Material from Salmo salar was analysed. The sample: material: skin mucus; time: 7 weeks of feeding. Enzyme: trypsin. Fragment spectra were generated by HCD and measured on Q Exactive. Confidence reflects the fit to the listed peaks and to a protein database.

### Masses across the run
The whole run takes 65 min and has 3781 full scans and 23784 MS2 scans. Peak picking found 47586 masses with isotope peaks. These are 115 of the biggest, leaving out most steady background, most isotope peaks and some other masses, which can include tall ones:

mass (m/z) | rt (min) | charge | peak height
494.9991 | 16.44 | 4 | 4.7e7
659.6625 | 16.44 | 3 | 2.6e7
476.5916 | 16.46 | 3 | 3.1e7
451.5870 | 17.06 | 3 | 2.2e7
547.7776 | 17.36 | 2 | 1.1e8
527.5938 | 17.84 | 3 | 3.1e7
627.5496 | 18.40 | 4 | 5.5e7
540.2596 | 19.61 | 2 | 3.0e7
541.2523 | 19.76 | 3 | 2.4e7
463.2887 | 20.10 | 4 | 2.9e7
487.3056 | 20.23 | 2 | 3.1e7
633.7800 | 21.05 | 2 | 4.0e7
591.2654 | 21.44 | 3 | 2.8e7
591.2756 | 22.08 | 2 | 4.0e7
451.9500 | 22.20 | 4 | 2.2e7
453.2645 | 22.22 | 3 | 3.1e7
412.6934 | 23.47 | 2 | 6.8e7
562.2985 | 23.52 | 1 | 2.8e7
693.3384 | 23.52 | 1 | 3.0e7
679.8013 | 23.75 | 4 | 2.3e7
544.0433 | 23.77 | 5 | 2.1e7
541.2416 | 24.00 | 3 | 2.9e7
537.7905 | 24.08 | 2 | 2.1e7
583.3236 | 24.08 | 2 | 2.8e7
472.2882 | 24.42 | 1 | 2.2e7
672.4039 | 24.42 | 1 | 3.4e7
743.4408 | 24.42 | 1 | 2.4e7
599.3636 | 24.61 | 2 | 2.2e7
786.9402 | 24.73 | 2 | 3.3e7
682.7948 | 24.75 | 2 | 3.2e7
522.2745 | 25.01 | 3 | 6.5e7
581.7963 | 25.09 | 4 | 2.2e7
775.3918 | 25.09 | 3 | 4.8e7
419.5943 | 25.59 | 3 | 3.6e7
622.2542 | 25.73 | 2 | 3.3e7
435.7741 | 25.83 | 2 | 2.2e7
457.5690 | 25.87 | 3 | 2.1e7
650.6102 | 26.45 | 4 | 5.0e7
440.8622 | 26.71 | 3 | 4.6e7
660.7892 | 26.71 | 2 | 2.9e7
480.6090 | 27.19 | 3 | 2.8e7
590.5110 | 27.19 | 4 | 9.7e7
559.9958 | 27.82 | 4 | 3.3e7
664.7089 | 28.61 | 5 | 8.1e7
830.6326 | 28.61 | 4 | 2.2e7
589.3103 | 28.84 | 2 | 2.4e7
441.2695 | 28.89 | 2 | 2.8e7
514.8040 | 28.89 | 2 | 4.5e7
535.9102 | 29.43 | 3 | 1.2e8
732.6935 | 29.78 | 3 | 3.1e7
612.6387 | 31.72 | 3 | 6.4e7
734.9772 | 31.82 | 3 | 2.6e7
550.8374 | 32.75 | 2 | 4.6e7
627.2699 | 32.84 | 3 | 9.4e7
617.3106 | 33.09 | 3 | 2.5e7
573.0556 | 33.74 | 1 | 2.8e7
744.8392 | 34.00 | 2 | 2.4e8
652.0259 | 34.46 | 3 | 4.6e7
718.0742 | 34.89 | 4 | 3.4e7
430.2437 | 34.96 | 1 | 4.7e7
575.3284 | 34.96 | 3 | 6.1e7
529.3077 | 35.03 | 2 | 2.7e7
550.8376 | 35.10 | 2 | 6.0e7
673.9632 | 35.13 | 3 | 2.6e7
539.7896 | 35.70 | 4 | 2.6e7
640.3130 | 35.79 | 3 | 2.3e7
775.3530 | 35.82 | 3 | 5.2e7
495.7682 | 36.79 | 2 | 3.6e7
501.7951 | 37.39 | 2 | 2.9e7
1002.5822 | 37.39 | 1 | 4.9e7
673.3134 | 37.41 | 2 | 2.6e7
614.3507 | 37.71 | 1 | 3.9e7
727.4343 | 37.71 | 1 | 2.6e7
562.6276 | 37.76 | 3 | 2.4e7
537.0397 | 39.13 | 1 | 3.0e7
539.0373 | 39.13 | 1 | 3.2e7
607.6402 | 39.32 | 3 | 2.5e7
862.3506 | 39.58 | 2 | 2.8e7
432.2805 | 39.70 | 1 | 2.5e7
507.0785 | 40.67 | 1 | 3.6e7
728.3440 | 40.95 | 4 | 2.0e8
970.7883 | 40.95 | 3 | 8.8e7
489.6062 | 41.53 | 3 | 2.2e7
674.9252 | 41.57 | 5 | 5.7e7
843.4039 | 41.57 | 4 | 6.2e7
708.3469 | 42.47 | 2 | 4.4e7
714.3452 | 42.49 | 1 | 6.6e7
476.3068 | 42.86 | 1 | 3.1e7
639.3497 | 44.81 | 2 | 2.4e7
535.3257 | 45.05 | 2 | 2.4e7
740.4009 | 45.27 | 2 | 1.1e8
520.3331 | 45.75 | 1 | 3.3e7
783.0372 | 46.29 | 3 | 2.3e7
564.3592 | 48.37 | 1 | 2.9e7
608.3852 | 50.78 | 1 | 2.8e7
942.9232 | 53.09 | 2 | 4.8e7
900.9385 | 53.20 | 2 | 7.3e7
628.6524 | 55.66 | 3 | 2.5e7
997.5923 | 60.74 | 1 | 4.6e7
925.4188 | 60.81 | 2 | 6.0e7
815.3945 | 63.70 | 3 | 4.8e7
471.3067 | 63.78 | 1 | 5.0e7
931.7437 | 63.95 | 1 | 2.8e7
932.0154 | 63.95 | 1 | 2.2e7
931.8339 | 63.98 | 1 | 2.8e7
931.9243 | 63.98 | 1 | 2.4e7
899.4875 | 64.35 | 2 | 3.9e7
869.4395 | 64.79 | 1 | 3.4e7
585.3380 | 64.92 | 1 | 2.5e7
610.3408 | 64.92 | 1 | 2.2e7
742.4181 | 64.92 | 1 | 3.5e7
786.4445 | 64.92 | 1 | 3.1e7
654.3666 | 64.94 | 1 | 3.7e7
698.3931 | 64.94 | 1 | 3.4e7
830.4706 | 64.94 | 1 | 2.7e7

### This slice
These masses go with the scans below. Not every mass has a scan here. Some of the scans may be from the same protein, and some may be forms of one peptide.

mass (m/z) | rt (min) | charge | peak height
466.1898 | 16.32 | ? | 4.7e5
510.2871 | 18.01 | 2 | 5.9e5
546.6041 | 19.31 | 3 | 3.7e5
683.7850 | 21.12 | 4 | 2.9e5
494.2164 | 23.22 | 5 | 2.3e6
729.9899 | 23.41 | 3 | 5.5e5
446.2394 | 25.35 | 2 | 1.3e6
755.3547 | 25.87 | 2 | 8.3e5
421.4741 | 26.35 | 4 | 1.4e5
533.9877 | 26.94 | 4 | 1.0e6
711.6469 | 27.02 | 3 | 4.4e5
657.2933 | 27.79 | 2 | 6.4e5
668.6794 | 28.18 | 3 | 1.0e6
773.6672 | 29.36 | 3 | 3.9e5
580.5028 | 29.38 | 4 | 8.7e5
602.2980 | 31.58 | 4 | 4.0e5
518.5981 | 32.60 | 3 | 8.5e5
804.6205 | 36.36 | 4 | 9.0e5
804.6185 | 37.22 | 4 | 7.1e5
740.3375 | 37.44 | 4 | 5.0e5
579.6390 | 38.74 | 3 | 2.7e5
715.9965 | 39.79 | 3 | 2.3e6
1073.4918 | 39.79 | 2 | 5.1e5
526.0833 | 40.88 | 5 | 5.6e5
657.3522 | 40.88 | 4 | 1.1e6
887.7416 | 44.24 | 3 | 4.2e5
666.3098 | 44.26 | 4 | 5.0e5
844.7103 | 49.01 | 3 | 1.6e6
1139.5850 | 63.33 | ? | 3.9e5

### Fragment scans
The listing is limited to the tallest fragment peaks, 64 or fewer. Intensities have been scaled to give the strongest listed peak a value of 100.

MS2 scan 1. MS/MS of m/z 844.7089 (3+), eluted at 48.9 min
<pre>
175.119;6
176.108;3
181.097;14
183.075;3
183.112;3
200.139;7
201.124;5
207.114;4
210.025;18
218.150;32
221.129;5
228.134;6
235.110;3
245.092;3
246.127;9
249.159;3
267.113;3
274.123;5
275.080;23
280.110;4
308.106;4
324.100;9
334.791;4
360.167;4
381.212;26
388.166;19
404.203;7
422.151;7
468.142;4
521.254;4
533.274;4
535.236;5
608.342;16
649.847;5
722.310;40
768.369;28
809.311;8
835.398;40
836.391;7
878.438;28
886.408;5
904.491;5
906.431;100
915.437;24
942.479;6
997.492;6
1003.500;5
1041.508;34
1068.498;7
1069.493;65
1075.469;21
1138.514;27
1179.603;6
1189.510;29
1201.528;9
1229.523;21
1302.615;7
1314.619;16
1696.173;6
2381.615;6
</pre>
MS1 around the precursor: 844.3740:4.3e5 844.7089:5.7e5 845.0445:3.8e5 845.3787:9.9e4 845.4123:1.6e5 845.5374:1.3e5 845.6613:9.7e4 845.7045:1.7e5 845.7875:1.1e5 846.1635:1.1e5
Assigned peaks: 200.14 is y2-H2O+, 201.12 is y2-NH3+, 218.15 is y2+, 221.13 is a2+, 228.13 is internal LN, 246.13 is internal C[Carbamidomethyl]L-CO, 274.12 is internal C[Carbamidomethyl]L, 275.08 is internal NC[Carbamidomethyl], 280.11 is internal C[Carbamidomethyl]F-CO, 308.11 is internal C[Carbamidomethyl]F, 324.10 is internal YC[Carbamidomethyl], 381.21 is y3+, 388.17 is internal C[Carbamidomethyl]LN, 422.15 is internal NC[Carbamidomethyl]F, 535.24 is internal LNC[Carbamidomethyl]F, 608.34 is y5+, 722.31 is b6+, 768.37 is y6+, 835.40 is b7+, 878.44 is a8+, 906.43 is b8+, 915.44 is y7+, 1069.49 is b9+, 1075.47 is y8+, 1189.51 is y9+, 1201.53 is a10+, 1229.52 is b10+
Candidates:
1. FTSRDDLAYC[Carbamidomethyl]LNC[Carbamidomethyl]FC[Carbamidomethyl]NLYAK selected as M+1 (very high, 99%)

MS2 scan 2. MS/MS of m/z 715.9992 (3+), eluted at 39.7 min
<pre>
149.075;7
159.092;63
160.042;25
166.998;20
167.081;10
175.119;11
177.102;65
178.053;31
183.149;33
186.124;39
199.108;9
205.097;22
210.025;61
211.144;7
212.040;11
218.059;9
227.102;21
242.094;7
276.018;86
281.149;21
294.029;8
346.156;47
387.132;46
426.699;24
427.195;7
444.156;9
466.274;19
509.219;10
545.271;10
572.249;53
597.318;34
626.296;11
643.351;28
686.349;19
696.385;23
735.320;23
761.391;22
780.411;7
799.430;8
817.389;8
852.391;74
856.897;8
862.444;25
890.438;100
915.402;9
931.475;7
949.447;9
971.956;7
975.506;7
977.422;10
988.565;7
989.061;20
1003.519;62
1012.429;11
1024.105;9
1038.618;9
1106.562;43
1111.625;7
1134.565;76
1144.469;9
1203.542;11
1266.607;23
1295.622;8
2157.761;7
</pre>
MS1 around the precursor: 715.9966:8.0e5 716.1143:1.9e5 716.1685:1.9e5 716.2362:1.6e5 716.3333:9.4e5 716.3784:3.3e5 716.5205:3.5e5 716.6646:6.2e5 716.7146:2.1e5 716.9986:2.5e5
Assigned peaks: 177.10 is a2+, 205.10 is b2+, 281.15 is y2+, 346.16 is internal C[Carbamidomethyl]GK, 387.13 is internal C[Carbamidomethyl]PE, 426.70 is y7++, 444.16 is internal PEC[Carbamidomethyl]G, 509.22 is internal C[Carbamidomethyl]GKY, 572.25 is internal PEC[Carbamidomethyl]GK, 626.30 is y5+, 761.39 is b7+, 852.39 is y7+, 862.44 is a8+, 890.44 is b8+, 1003.52 is b9+, 1012.43 is y8+, 1106.56 is a10+, 1134.57 is b10+
Candidates:
1. GFLTARDEIMC[Carbamidomethyl]PEC[Carbamidomethyl]GKYV (very high, 99%)

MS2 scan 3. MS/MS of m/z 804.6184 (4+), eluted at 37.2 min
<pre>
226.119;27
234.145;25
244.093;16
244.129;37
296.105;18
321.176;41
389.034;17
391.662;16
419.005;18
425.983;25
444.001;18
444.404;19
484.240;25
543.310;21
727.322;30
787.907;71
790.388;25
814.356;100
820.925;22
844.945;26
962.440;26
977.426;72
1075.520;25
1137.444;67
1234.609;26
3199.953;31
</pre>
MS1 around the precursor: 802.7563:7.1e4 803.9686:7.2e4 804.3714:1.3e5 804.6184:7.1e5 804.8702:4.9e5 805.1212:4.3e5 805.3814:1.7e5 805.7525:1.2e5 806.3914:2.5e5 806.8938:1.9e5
Assigned peaks: 234.15 is y2+, 244.09 is internal DQ, 244.13 is internal DK, 321.18 is y3+, 484.24 is y4+, 543.31 is b5+, 727.32 is y6+, 787.91 is b14++, 814.36 is y7+, 977.43 is y8+, 1137.44 is y9+
Candidates:
1. SLVDKPFSTKDDQLLC[Carbamidomethyl]TEC[Carbamidomethyl]YSNEYSSK selected as M+1 (low, 45%)
2. SLVDKPFSTKDDQLIC[Carbamidomethyl]TEC[Carbamidomethyl]YSNEYSSK selected as M+1 (low, 45%)
The I/L forms fit the peaks equally well.

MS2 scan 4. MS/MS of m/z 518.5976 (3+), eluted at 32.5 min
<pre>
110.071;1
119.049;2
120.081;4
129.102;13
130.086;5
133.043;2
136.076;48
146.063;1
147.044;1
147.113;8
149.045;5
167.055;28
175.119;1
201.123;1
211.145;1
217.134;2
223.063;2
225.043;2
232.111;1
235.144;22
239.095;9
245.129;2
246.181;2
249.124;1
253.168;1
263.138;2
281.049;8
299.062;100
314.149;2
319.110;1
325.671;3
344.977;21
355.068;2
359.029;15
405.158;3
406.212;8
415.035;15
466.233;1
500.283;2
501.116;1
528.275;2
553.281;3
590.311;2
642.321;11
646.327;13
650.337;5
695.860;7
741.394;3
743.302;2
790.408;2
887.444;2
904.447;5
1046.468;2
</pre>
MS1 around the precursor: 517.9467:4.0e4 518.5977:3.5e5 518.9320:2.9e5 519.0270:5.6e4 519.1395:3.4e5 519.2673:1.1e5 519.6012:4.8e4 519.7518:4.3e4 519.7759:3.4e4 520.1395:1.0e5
Assigned peaks: 120.08 is Imm-F, 129.10 is y1-H2O+, 130.09 is y1-NH3+, 133.04 is Imm-C(cam), 136.08 is Imm-Y, 147.11 is y1+, 235.14 is a2+, 245.13 is b2-H2O+, 246.18 is y2+, 263.14 is b2+, 325.67 is y5++, 405.16 is internal PFC[Carbamidomethyl], 406.21 is y3+, 528.28 is internal LREE, 553.28 is y4+, 646.33 is y10++, 650.34 is y5+, 695.86 is y11++, 790.41 is b6+, 904.45 is b7+
Candidates:
1. YVLREENPFC[Carbamidomethyl]VK (very high, 99%)

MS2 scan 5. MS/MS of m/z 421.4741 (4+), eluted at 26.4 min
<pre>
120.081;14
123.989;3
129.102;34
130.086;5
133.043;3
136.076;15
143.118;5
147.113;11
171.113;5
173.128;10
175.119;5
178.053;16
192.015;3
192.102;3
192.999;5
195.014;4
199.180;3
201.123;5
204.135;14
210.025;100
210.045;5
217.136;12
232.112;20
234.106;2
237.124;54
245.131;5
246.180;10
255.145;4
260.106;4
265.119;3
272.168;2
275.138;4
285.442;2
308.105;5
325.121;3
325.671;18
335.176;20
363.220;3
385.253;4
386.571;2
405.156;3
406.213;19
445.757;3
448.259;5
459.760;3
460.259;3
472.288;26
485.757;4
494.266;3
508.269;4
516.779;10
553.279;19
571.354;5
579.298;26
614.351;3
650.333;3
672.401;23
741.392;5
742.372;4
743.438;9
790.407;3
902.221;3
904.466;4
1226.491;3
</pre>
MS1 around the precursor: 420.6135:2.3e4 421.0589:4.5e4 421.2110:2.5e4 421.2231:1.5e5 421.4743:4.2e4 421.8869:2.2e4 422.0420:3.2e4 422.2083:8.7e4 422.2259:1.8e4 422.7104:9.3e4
Assigned peaks: 120.08 is Imm-F, 129.10 is y1-H2O+, 130.09 is y1-NH3+, 133.04 is Imm-C(cam), 136.08 is Imm-Y, 147.11 is y1+, 246.18 is y2+, 275.14 is b2-NH3+, 325.67 is y5++, 405.16 is internal PFC[Carbamidomethyl], 406.21 is y3+, 459.76 is b7++, 460.26 is b7++ iso1, 508.27 is b8-NH3++, 516.78 is b8++, 553.28 is y4+, 650.33 is y5+
Candidates:
1. KYVLREENPFC[Carbamidomethyl]VK selected as M+1 (very high, 99%)

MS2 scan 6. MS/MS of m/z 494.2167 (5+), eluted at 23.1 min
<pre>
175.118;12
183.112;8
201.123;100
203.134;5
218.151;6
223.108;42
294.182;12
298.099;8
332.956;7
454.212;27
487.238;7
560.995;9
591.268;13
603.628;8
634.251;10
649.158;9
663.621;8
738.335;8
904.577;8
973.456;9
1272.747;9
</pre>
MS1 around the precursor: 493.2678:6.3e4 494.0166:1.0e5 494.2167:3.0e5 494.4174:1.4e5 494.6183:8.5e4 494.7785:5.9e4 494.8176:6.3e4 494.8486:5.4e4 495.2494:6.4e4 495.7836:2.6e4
Assigned peaks: 201.12 is a2+, 294.18 is y2+, 298.10 is internal HC[Carbamidomethyl], 454.21 is y3+, 591.27 is y4+, 738.34 is y5+
Candidates:
1. DLSYKDRHWHDDC[Carbamidomethyl]FHC[Carbamidomethyl]FK selected as M+1 (low, 60%)
2. anything else (low, 40%)

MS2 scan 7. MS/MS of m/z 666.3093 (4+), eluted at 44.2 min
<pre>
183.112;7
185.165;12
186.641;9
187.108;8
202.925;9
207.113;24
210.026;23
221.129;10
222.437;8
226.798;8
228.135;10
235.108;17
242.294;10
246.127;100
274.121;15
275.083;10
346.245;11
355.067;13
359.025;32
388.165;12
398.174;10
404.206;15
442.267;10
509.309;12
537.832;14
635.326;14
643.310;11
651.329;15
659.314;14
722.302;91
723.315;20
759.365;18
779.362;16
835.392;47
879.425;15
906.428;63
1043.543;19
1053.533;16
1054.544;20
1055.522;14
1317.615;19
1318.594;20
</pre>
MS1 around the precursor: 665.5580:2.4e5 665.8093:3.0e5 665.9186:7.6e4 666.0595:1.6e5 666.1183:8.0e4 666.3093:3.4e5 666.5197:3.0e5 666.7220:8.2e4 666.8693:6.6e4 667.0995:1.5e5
Assigned peaks: 221.13 is a2+, 346.25 is y3+, 388.17 is internal C[Carbamidomethyl]LN, 509.31 is y4+, 659.31 is y10++, 722.30 is b6+, 723.32 is y17+++, 835.39 is b7+, 879.43 is y7-NH3+, 906.43 is b8+, 1043.54 is y8+, 1317.62 is y10+
Candidates:
1. FTSRDDLAYC[Carbamidomethyl]LNC[Carbamidomethyl]FC[Carbamidomethyl]NLYAKK selected as M+3 (high, 90%)

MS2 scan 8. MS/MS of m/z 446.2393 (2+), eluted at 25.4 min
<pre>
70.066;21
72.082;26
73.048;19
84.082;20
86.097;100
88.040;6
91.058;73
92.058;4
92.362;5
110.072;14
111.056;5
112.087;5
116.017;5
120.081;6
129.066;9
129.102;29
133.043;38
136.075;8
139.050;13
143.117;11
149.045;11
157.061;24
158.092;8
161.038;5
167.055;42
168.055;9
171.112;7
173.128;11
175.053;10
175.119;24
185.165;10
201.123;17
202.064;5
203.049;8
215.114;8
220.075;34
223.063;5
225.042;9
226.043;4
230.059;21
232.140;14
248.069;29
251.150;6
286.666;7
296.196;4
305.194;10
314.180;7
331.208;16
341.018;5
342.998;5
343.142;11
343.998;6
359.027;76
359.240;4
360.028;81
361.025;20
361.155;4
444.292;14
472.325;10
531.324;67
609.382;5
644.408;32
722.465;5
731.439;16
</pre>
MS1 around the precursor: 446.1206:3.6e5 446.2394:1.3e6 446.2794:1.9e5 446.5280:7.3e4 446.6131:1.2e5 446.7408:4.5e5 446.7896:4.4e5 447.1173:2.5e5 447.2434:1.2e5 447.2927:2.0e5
Assigned peaks: 72.08 is Imm-V, 86.10 is Imm-L/I, 112.09 is Imm-R-NH3, 133.04 is a1+, 158.09 is y1-NH3+, 173.13 is internal SI-CO, 175.12 is y1+, 201.12 is internal SI, 215.11 is y2-NH3+, 220.08 is a2+, 230.06 is b2-H2O+, 232.14 is y2+, 248.07 is b2+, 314.18 is y3-NH3+, 331.21 is y3+, 343.14 is b3-H2O+, 361.16 is b3+, 444.29 is y4+, 531.32 is y5+, 644.41 is y6+, 731.44 is y7+
Candidates:
1. C[Carbamidomethyl]SISLVGR (very high, 99%)

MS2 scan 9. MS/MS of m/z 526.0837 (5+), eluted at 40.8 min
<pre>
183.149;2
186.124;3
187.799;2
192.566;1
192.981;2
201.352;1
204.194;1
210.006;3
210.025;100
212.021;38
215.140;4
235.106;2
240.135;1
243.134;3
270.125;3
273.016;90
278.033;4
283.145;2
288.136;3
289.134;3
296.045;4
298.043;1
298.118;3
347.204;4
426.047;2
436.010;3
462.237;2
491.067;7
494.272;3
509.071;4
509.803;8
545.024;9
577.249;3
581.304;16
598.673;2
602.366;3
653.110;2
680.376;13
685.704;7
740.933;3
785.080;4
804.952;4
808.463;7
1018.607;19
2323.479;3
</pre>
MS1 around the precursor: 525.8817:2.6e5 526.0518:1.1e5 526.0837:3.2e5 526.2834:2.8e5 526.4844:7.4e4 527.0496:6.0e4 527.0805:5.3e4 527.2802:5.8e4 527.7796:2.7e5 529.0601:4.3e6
Assigned peaks: 347.20 is y3+, 494.27 is y4+, 509.80 is y9++, 581.30 is y5+, 602.37 is y11++, 680.38 is y6+, 685.70 is y18+++, 808.46 is y7+, 1018.61 is y9+
Candidates:
1. AAIEWFDGKEFQGKPLKVSFATR selected as M+1 (high, 90%)

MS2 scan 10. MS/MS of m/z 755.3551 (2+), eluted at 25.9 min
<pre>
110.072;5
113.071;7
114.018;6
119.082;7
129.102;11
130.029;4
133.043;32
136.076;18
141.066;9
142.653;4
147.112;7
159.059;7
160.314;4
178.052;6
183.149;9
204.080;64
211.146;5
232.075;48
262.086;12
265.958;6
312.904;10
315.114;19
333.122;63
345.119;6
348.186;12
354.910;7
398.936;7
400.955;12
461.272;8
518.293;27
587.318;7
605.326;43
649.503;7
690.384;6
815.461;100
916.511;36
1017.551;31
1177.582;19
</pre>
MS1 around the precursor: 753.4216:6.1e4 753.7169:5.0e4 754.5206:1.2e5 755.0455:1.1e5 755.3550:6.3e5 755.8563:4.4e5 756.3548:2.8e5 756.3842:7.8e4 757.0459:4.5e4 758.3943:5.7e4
Assigned peaks: 129.10 is y1-H2O+, 133.04 is a1+, 147.11 is y1+, 183.15 is internal PI-CO, 204.08 is a2+, 211.15 is internal PI, 232.08 is b2+, 262.09 is internal TC[Carbamidomethyl], 315.11 is b3-H2O+, 333.12 is b3+, 348.19 is y4+, 461.27 is y5+, 518.29 is y6+, 587.32 is y7-H2O+, 605.33 is y7+, 815.46 is y9+, 916.51 is y10+, 1017.55 is y11+, 1177.58 is y12+
Candidates:
1. C[Carbamidomethyl]ATC[Carbamidomethyl]TTPISGLGGSK (very high, 99%)

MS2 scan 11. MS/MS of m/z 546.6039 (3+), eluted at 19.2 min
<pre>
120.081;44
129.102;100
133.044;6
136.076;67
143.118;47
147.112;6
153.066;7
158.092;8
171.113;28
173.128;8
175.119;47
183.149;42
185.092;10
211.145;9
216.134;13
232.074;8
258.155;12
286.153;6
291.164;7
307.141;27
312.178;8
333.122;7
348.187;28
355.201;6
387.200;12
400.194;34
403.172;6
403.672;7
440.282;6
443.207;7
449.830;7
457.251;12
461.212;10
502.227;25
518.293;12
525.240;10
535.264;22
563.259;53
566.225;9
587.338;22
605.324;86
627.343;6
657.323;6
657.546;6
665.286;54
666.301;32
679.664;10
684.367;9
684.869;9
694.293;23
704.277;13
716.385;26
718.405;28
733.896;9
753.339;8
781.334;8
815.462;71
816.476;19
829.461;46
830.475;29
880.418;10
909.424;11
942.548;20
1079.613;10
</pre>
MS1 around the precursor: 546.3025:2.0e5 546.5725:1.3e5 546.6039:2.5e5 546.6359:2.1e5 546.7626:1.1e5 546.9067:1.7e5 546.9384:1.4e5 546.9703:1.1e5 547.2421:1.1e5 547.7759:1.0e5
Against scan 10, this peptide measures about 128.09 Da heavier. The peaks in common include that scan's y1+, y4+, y6+, y7+ and y9+. Shifted by that mass: that scan's b3+ to 461.21 (b4+ here).
Assigned peaks: 129.10 is y1-H2O+, 133.04 is Imm-C(cam), 147.11 is y1+, 216.13 is y2-H2O+, 291.16 is y3+, 333.12 is internal C[Carbamidomethyl]AT, 348.19 is y4+, 403.17 is b7-H2O++, 443.21 is b4-H2O+, 461.21 is b4+, 518.29 is y6+, 605.32 is y7+, 704.28 is b6-H2O+, 718.41 is y8+, 815.46 is y9+
Candidates:
1. KC[Carbamidomethyl]ATC[Carbamidomethyl]TTPISGLGGSK (very high, 99%)
Another precursor seems to contribute: VAVNSSHILEFKHR, charge 3, m/z 546.30; its peaks: 171.11 is b2+, 175.12 is y1+, 312.18 is y2+, 587.34 is y4+, 716.39 is y5+, 829.46 is y6+, 942.55 is y7+, 1079.61 is y8+

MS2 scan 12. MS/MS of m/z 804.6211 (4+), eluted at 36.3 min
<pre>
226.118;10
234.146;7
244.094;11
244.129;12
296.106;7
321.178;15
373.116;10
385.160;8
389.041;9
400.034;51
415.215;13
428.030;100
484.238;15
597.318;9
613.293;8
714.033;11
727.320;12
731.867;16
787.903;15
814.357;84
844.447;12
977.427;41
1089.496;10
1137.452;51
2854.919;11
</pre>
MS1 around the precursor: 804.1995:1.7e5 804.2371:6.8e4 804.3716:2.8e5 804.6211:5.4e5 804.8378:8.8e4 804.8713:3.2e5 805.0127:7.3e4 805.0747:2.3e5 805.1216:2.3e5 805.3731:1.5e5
Assigned peaks: 234.15 is y2+, 244.09 is internal DQ, 244.13 is internal DK, 321.18 is y3+, 415.22 is b4+, 484.24 is y4+, 613.29 is y5+, 727.32 is y6+, 787.90 is b14++, 814.36 is y7+, 844.45 is b15++, 977.43 is y8+, 1137.45 is y9+
Candidates:
1. SLVDKPFSTKDDQLLC[Carbamidomethyl]TEC[Carbamidomethyl]YSNEYSSK selected as M+1 (low, 45%)
2. SLVDKPFSTKDDQLIC[Carbamidomethyl]TEC[Carbamidomethyl]YSNEYSSK selected as M+1 (low, 45%)
The I/L forms fit the peaks equally well.

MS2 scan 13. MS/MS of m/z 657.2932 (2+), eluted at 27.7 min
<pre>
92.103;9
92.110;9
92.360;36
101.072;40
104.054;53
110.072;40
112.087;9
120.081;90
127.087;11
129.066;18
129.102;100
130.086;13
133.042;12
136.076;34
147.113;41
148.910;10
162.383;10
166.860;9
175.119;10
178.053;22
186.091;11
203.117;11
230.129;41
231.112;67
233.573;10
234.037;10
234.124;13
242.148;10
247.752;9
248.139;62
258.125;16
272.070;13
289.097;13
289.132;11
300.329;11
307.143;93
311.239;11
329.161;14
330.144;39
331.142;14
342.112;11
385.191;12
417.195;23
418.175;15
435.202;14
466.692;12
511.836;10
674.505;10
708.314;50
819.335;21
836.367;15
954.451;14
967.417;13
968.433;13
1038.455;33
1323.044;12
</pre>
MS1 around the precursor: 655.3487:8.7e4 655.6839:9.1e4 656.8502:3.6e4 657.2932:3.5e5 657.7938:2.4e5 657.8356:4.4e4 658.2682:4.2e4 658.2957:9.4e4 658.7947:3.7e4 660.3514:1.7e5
Assigned peaks: 101.07 is a1+, 104.05 is Imm-M, 120.08 is Imm-F, 129.10 is y1-H2O+, 130.09 is y1-NH3+, 133.04 is Imm-C(cam), 147.11 is y1+, 242.15 is internal IQ, 248.14 is a2+, 258.13 is b2-H2O+, 289.10 is internal QC[Carbamidomethyl], 289.13 is y2-H2O+, 307.14 is y2+, 329.16 is b3-H2O+, 330.14 is b3-NH3+, 331.14 is internal AMQ, 418.18 is y3-NH3+, 435.20 is y3+, 708.31 is y5+, 836.37 is y6+, 967.42 is y7+, 1038.46 is y8+
Candidates:
1. QFAMQC[Carbamidomethyl]IQC[Carbamidomethyl]K (very high, 99%)

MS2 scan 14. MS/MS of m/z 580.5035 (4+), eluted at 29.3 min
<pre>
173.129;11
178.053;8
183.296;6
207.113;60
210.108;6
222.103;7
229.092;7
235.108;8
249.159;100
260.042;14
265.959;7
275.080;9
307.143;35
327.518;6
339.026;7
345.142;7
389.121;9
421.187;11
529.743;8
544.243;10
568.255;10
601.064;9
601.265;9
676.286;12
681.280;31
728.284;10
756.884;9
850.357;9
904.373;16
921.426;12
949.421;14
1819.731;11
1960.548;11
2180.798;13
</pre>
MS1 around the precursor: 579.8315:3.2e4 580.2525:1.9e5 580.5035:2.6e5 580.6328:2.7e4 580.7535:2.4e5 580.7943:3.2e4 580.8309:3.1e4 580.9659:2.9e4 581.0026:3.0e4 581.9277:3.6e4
Assigned peaks: 207.11 is internal SF-CO, 229.09 is internal NN, 235.11 is internal SF, 249.16 is a2+, 275.08 is internal NC[Carbamidomethyl], 307.14 is y2+, 389.12 is internal NNC[Carbamidomethyl], 421.19 is y3+, 568.26 is y4+, 681.28 is y15+++, 728.28 is y5+, 904.37 is y13++
Candidates:
1. YISFEDRQWHNNC[Carbamidomethyl]FNC[Carbamidomethyl]K selected as M+1 (high, 90%)

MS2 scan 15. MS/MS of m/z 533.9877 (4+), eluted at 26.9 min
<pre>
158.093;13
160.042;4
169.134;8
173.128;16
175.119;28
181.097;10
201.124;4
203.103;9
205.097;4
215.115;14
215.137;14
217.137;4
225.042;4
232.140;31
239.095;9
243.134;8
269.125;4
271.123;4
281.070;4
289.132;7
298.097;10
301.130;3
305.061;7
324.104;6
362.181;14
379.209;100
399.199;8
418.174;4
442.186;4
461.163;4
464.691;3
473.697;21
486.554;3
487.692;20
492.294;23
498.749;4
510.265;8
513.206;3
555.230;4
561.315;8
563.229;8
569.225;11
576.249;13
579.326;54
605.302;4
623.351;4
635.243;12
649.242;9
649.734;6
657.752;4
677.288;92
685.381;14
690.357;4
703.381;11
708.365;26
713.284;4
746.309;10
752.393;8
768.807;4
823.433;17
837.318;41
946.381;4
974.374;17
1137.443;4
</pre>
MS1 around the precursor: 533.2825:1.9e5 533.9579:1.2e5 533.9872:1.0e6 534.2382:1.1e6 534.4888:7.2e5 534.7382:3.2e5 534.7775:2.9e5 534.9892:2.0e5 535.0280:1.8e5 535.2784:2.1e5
Assigned peaks: 158.09 is y1-NH3+, 173.13 is internal SL-CO, 175.12 is y1+, 201.12 is internal SL, 205.10 is internal FG, 215.12 is y2-NH3+, 232.14 is y2+, 289.13 is internal C[Carbamidomethyl]K, 298.10 is internal C[Carbamidomethyl]H, 301.13 is internal HY, 324.10 is internal YC[Carbamidomethyl], 362.18 is y3-NH3+, 379.21 is y3+, 399.20 is b3+, 418.17 is internal C[Carbamidomethyl]KE, 461.16 is internal C[Carbamidomethyl]HY, 487.69 is b7++, 492.29 is y4+, 498.75 is y8++, 561.32 is y5-H2O+, 569.23 is b8++, 579.33 is y5+, 649.24 is b9++, 677.29 is b5+, 690.36 is y6-H2O+, 708.37 is y6+, 713.28 is b10++, 768.81 is b11-H2O++, 837.32 is b6+, 946.38 is a7+, 974.37 is b7+, 1137.44 is b8+
Candidates:
1. [Acetyl]-AERYDC[Carbamidomethyl]HYC[Carbamidomethyl]KESLFGR (very high, 99%)

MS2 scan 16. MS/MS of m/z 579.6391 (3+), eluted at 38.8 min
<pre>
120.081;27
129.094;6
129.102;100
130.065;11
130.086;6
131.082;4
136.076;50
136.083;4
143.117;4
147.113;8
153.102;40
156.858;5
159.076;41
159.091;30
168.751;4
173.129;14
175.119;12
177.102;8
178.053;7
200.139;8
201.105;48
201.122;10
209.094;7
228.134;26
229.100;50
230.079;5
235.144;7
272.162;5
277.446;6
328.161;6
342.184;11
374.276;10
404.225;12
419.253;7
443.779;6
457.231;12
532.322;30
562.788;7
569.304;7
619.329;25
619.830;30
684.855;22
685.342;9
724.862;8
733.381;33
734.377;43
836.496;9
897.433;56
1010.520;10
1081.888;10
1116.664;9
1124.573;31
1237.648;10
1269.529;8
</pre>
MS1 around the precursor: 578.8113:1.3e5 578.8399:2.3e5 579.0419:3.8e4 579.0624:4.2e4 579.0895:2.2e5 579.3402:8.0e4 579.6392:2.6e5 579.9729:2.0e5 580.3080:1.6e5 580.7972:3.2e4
Assigned peaks: 131.08 is a2+, 136.08 is Imm-Y, 159.08 is b2+, 175.12 is y1+, 200.14 is internal KA, 201.11 is internal PM-CO, 228.13 is internal IN, 229.10 is internal PM, 272.16 is b3+, 342.18 is internal LPM, 404.23 is y4+, 532.32 is y5+, 562.79 is y10++, 619.33 is y11++, 619.83 is y11++ iso1, 684.86 is y12++, 724.86 is y13-NH3++, 733.38 is y13++, 734.38 is y7+, 897.43 is y8+, 1010.52 is y9+, 1124.57 is y10+, 1237.65 is y11+
Candidates:
1. TGLPMINLYSDKATGR (very high, 99%)

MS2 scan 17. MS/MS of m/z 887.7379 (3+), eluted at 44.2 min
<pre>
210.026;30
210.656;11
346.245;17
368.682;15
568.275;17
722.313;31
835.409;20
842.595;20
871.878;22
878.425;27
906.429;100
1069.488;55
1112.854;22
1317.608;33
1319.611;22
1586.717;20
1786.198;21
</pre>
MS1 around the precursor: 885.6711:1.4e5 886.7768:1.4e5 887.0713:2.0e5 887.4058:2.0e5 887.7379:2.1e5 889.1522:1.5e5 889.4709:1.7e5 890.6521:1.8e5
Assigned peaks: 346.25 is y3+, 722.31 is b6+, 835.41 is b7+, 906.43 is b8+, 1069.49 is b9+, 1317.61 is y10+
Candidates:
1. FTSRDDLAYC[Carbamidomethyl]LNC[Carbamidomethyl]FC[Carbamidomethyl]NLYAKK selected as M+2 (very low, 35%)
2. FTSRDDLAYC[Carbamidomethyl]LNC[Carbamidomethyl]FC[Carbamidomethyl]N[Deamidated]LYAKK selected as M+1 (very low, 25%)
3. FTSRDDLAYC[Carbamidomethyl]LN[Deamidated]C[Carbamidomethyl]FC[Carbamidomethyl]NLYAKK selected as M+1 (very low, 25%)
Either deamidation, or the instrument picked a heavier isotope.

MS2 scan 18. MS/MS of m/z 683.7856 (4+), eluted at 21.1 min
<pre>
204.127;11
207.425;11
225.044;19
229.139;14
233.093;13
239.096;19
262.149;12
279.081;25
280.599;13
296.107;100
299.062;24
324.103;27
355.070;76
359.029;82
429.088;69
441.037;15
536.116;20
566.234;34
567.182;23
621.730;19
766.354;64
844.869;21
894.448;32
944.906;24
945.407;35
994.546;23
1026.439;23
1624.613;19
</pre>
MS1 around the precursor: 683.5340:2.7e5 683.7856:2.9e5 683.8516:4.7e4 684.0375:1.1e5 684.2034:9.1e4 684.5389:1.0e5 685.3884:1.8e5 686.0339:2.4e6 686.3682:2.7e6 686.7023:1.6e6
Assigned peaks: 262.15 is y2+, 296.11 is a2+, 324.10 is b2+, 566.23 is y5+, 567.18 is b4+, 766.35 is y7+, 894.45 is y8+, 944.91 is y16++, 945.41 is y16++ iso1, 1026.44 is y17++
Candidates:
1. C[Carbamidomethyl]YENLYSNSC[Carbamidomethyl]EEC[Carbamidomethyl]KKSIGC[Carbamidomethyl]SSR selected as M+1 (high, 90%)

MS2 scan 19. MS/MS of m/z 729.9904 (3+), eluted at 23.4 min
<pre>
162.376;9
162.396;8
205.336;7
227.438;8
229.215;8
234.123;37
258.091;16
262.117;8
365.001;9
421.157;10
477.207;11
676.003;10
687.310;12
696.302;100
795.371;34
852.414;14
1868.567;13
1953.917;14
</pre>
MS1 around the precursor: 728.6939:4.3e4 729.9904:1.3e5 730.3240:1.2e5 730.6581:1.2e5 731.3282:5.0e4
Assigned peaks: 234.12 is a2+, 258.09 is internal PC[Carbamidomethyl], 262.12 is b2+, 421.16 is internal PC[Carbamidomethyl]Y, 696.30 is y5+, 795.37 is y6+, 852.41 is b7-NH3+
Candidates:
1. NFIHKDNSNYC[Carbamidomethyl]VPC[Carbamidomethyl]YEK (low, 60%)
2. anything else (low, 40%)

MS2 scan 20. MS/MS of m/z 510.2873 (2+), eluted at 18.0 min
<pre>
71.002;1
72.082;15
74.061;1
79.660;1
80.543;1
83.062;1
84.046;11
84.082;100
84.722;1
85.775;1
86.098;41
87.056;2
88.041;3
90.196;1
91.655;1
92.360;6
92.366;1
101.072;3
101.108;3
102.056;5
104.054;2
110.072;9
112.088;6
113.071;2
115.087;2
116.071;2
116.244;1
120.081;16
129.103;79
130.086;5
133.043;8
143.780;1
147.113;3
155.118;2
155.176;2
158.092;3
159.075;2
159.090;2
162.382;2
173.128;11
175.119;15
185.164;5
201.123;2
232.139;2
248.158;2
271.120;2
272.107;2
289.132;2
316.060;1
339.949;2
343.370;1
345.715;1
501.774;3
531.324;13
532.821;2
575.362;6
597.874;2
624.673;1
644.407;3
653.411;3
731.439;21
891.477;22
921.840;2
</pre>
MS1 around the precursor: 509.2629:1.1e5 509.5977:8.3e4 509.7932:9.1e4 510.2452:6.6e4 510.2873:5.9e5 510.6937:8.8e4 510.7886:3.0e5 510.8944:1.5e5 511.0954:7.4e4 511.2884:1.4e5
Relative to scan 8, this peptide measures about 128.10 Da heavier. Shared peaks include scan 8's y1+, y2+, y5+, y6+ and y7+.
Assigned peaks: 72.08 is Imm-V, 84.08 is Imm-K-NH3, 86.10 is Imm-L/I, 101.11 is a1+, 112.09 is Imm-R-NH3, 133.04 is Imm-C(cam), 158.09 is y1-NH3+, 175.12 is y1+, 232.14 is y2+, 271.12 is b2-H2O+, 272.11 is b2-NH3+, 289.13 is b2+, 501.77 is prec-NH3++, 531.32 is y5+, 644.41 is y6+, 731.44 is y7+, 891.48 is y8+
Candidates:
1. KC[Carbamidomethyl]SISLVGR (very high, 99%)

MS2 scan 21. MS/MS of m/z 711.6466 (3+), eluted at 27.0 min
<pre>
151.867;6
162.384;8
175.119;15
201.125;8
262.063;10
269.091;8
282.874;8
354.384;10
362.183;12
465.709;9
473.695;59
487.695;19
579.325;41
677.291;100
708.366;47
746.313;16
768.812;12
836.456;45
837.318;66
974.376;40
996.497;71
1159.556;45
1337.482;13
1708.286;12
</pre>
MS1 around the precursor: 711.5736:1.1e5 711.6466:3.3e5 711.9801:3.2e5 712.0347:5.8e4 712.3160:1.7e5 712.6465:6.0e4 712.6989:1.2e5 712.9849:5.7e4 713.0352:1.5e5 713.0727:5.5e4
Same neutral mass as scan 15, in a different charge state and at about the same time. Recurring here: that scan's b5+, b6+, b7+, b7++, y1+, y5+ and y6+.
Assigned peaks: 175.12 is y1+, 201.13 is internal SL, 362.18 is y3-NH3+, 487.70 is b7++, 579.33 is y5+, 677.29 is b5+, 708.37 is y6+, 836.46 is y7+, 837.32 is b6+, 974.38 is b7+, 996.50 is y8+, 1159.56 is y9+
Candidates:
1. [Acetyl]-AERYDC[Carbamidomethyl]HYC[Carbamidomethyl]KESLFGR (very high, 99%)

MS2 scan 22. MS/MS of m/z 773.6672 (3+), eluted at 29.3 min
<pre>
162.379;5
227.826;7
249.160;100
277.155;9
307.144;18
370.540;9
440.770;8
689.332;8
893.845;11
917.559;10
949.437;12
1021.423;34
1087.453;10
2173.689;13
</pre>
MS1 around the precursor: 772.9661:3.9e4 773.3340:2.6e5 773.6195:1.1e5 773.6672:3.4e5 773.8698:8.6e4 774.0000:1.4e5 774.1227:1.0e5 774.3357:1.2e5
Assigned peaks: 249.16 is a2+, 277.16 is b2+, 307.14 is y2+, 1021.42 is y15++
Candidates:
1. YISFEDRQWHNNC[Carbamidomethyl]FNC[Carbamidomethyl]K selected as M+1 (low, 60%)
2. anything else (low, 40%)

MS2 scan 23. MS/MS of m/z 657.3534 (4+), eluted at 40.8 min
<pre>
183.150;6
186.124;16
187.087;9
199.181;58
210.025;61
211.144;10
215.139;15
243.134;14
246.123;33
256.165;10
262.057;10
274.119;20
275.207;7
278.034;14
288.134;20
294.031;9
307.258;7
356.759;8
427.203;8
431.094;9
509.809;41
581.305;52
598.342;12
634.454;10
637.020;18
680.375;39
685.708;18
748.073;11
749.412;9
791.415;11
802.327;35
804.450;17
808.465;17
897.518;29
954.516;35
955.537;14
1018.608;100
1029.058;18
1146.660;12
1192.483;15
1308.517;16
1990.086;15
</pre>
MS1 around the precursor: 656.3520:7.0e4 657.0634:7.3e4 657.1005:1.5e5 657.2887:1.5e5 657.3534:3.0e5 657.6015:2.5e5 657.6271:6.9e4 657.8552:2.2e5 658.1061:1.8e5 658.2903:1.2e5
Assigned peaks: 256.17 is b3+, 509.81 is y9++, 581.31 is y5+, 598.34 is y16+++, 680.38 is y6+, 685.71 is y18+++, 804.45 is y14++, 808.47 is y7+, 954.52 is y17++, 1018.61 is y9+
Candidates:
1. AAIEWFDGKEFQGKPLKVSFATR selected as M+1 (high, 90%)

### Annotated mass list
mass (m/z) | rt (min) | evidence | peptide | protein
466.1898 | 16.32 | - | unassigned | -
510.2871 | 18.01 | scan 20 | KC[Carbamidomethyl]SISLVGR | Four and a half LIM domains protein 2-like (A0A1S3MQD0)
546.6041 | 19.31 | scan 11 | KC[Carbamidomethyl]ATC[Carbamidomethyl]TTPISGLGGSK | Four and a half LIM domains protein 2-like (A0A1S3MQD0)
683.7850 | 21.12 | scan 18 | C[Carbamidomethyl]YENLYSNSC[Carbamidomethyl]EEC[Carbamidomethyl]KKSIGC[Carbamidomethyl]SSR selected as M+1 | Four and a half LIM domains protein 2-like (A0A1S3MQD0)
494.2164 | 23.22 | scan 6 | DLSYKDRHWHDDC[Carbamidomethyl]FHC[Carbamidomethyl]FK selected as M+1 (uncertain) | Four and a half LIM domains protein 2-like (A0A1S3MQD0), if the peptide is right
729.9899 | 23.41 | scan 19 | NFIHKDNSNYC[Carbamidomethyl]VPC[Carbamidomethyl]YEK (uncertain) | Four and a half LIM domains protein 2-like (A0A1S3MQD0), if the peptide is right
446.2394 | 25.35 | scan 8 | C[Carbamidomethyl]SISLVGR | Four and a half LIM domains protein 2-like (A0A1S3MQD0)
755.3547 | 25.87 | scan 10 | C[Carbamidomethyl]ATC[Carbamidomethyl]TTPISGLGGSK | Four and a half LIM domains protein 2-like (A0A1S3MQD0)
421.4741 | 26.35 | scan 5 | KYVLREENPFC[Carbamidomethyl]VK selected as M+1 | Four and a half LIM domains protein 2-like (A0A1S3MQD0)
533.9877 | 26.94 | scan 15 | [Acetyl]-AERYDC[Carbamidomethyl]HYC[Carbamidomethyl]KESLFGR | Four and a half LIM domains protein 2-like (A0A1S3MQD0)
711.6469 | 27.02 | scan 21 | [Acetyl]-AERYDC[Carbamidomethyl]HYC[Carbamidomethyl]KESLFGR | Four and a half LIM domains protein 2-like (A0A1S3MQD0)
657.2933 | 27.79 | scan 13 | QFAMQC[Carbamidomethyl]IQC[Carbamidomethyl]K | Four and a half LIM domains protein 2-like (A0A1S3MQD0)
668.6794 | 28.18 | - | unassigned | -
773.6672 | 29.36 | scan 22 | YISFEDRQWHNNC[Carbamidomethyl]FNC[Carbamidomethyl]K selected as M+1 (uncertain) | Four and a half LIM domains protein 2-like (A0A1S3MQD0), if the peptide is right
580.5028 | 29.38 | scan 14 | YISFEDRQWHNNC[Carbamidomethyl]FNC[Carbamidomethyl]K selected as M+1 | Four and a half LIM domains protein 2-like (A0A1S3MQD0)
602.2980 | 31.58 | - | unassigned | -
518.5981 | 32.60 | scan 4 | YVLREENPFC[Carbamidomethyl]VK | Four and a half LIM domains protein 2-like (A0A1S3MQD0)
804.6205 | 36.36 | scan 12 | SLVDKPFSTKDDQLLC[Carbamidomethyl]TEC[Carbamidomethyl]YSNEYSSK selected as M+1 (I or L uncertain) | Four and a half LIM domains protein 2-like (A0A1S3MQD0)
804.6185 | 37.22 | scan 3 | SLVDKPFSTKDDQLLC[Carbamidomethyl]TEC[Carbamidomethyl]YSNEYSSK selected as M+1 (I or L uncertain) | Four and a half LIM domains protein 2-like (A0A1S3MQD0)
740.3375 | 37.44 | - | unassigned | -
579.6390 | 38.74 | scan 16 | TGLPMINLYSDKATGR | RNA-binding protein FUS isoform X1 (A0A1S3SXI4)
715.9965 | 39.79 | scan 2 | GFLTARDEIMC[Carbamidomethyl]PEC[Carbamidomethyl]GKYV | Four and a half LIM domains protein 2-like (A0A1S3MQD0)
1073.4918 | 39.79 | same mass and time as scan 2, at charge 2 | GFLTARDEIMC[Carbamidomethyl]PEC[Carbamidomethyl]GKYV | Four and a half LIM domains protein 2-like (A0A1S3MQD0)
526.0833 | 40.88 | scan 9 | AAIEWFDGKEFQGKPLKVSFATR selected as M+1 | RNA-binding protein FUS isoform X1 (A0A1S3SXI4)
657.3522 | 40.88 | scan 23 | AAIEWFDGKEFQGKPLKVSFATR selected as M+1 | RNA-binding protein FUS isoform X1 (A0A1S3SXI4)
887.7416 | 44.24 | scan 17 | FTSRDDLAYC[Carbamidomethyl]LNC[Carbamidomethyl]FC[Carbamidomethyl]NLYAKK selected as M+2 (uncertain) | Four and a half LIM domains protein 2-like (A0A1S3MQD0)
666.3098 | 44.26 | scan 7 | FTSRDDLAYC[Carbamidomethyl]LNC[Carbamidomethyl]FC[Carbamidomethyl]NLYAKK selected as M+3 | Four and a half LIM domains protein 2-like (A0A1S3MQD0)
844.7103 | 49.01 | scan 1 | FTSRDDLAYC[Carbamidomethyl]LNC[Carbamidomethyl]FC[Carbamidomethyl]NLYAK selected as M+1 | Four and a half LIM domains protein 2-like (A0A1S3MQD0)
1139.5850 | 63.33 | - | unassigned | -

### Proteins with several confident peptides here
- Scans 1, 2, 3, 4, 5, 7, 8, 10, 11, 12, 13, 14, 15, 17, 18, 20 and 21: 14 peptides of Four and a half LIM domains protein 2-like (LOC106574225, A0A1S3MQD0). These scans cover residues 2-52, 74-100, 157-166 and 200-279 of its 279 residues. Scans 6, 19 and 22 may belong here too.
- Scans 9, 16 and 23: 2 peptides of RNA-binding protein FUS isoform X1 (LOC106612447, A0A1S3SXI4). These scans cover residues 240-255 and 272-294 of its 436 residues.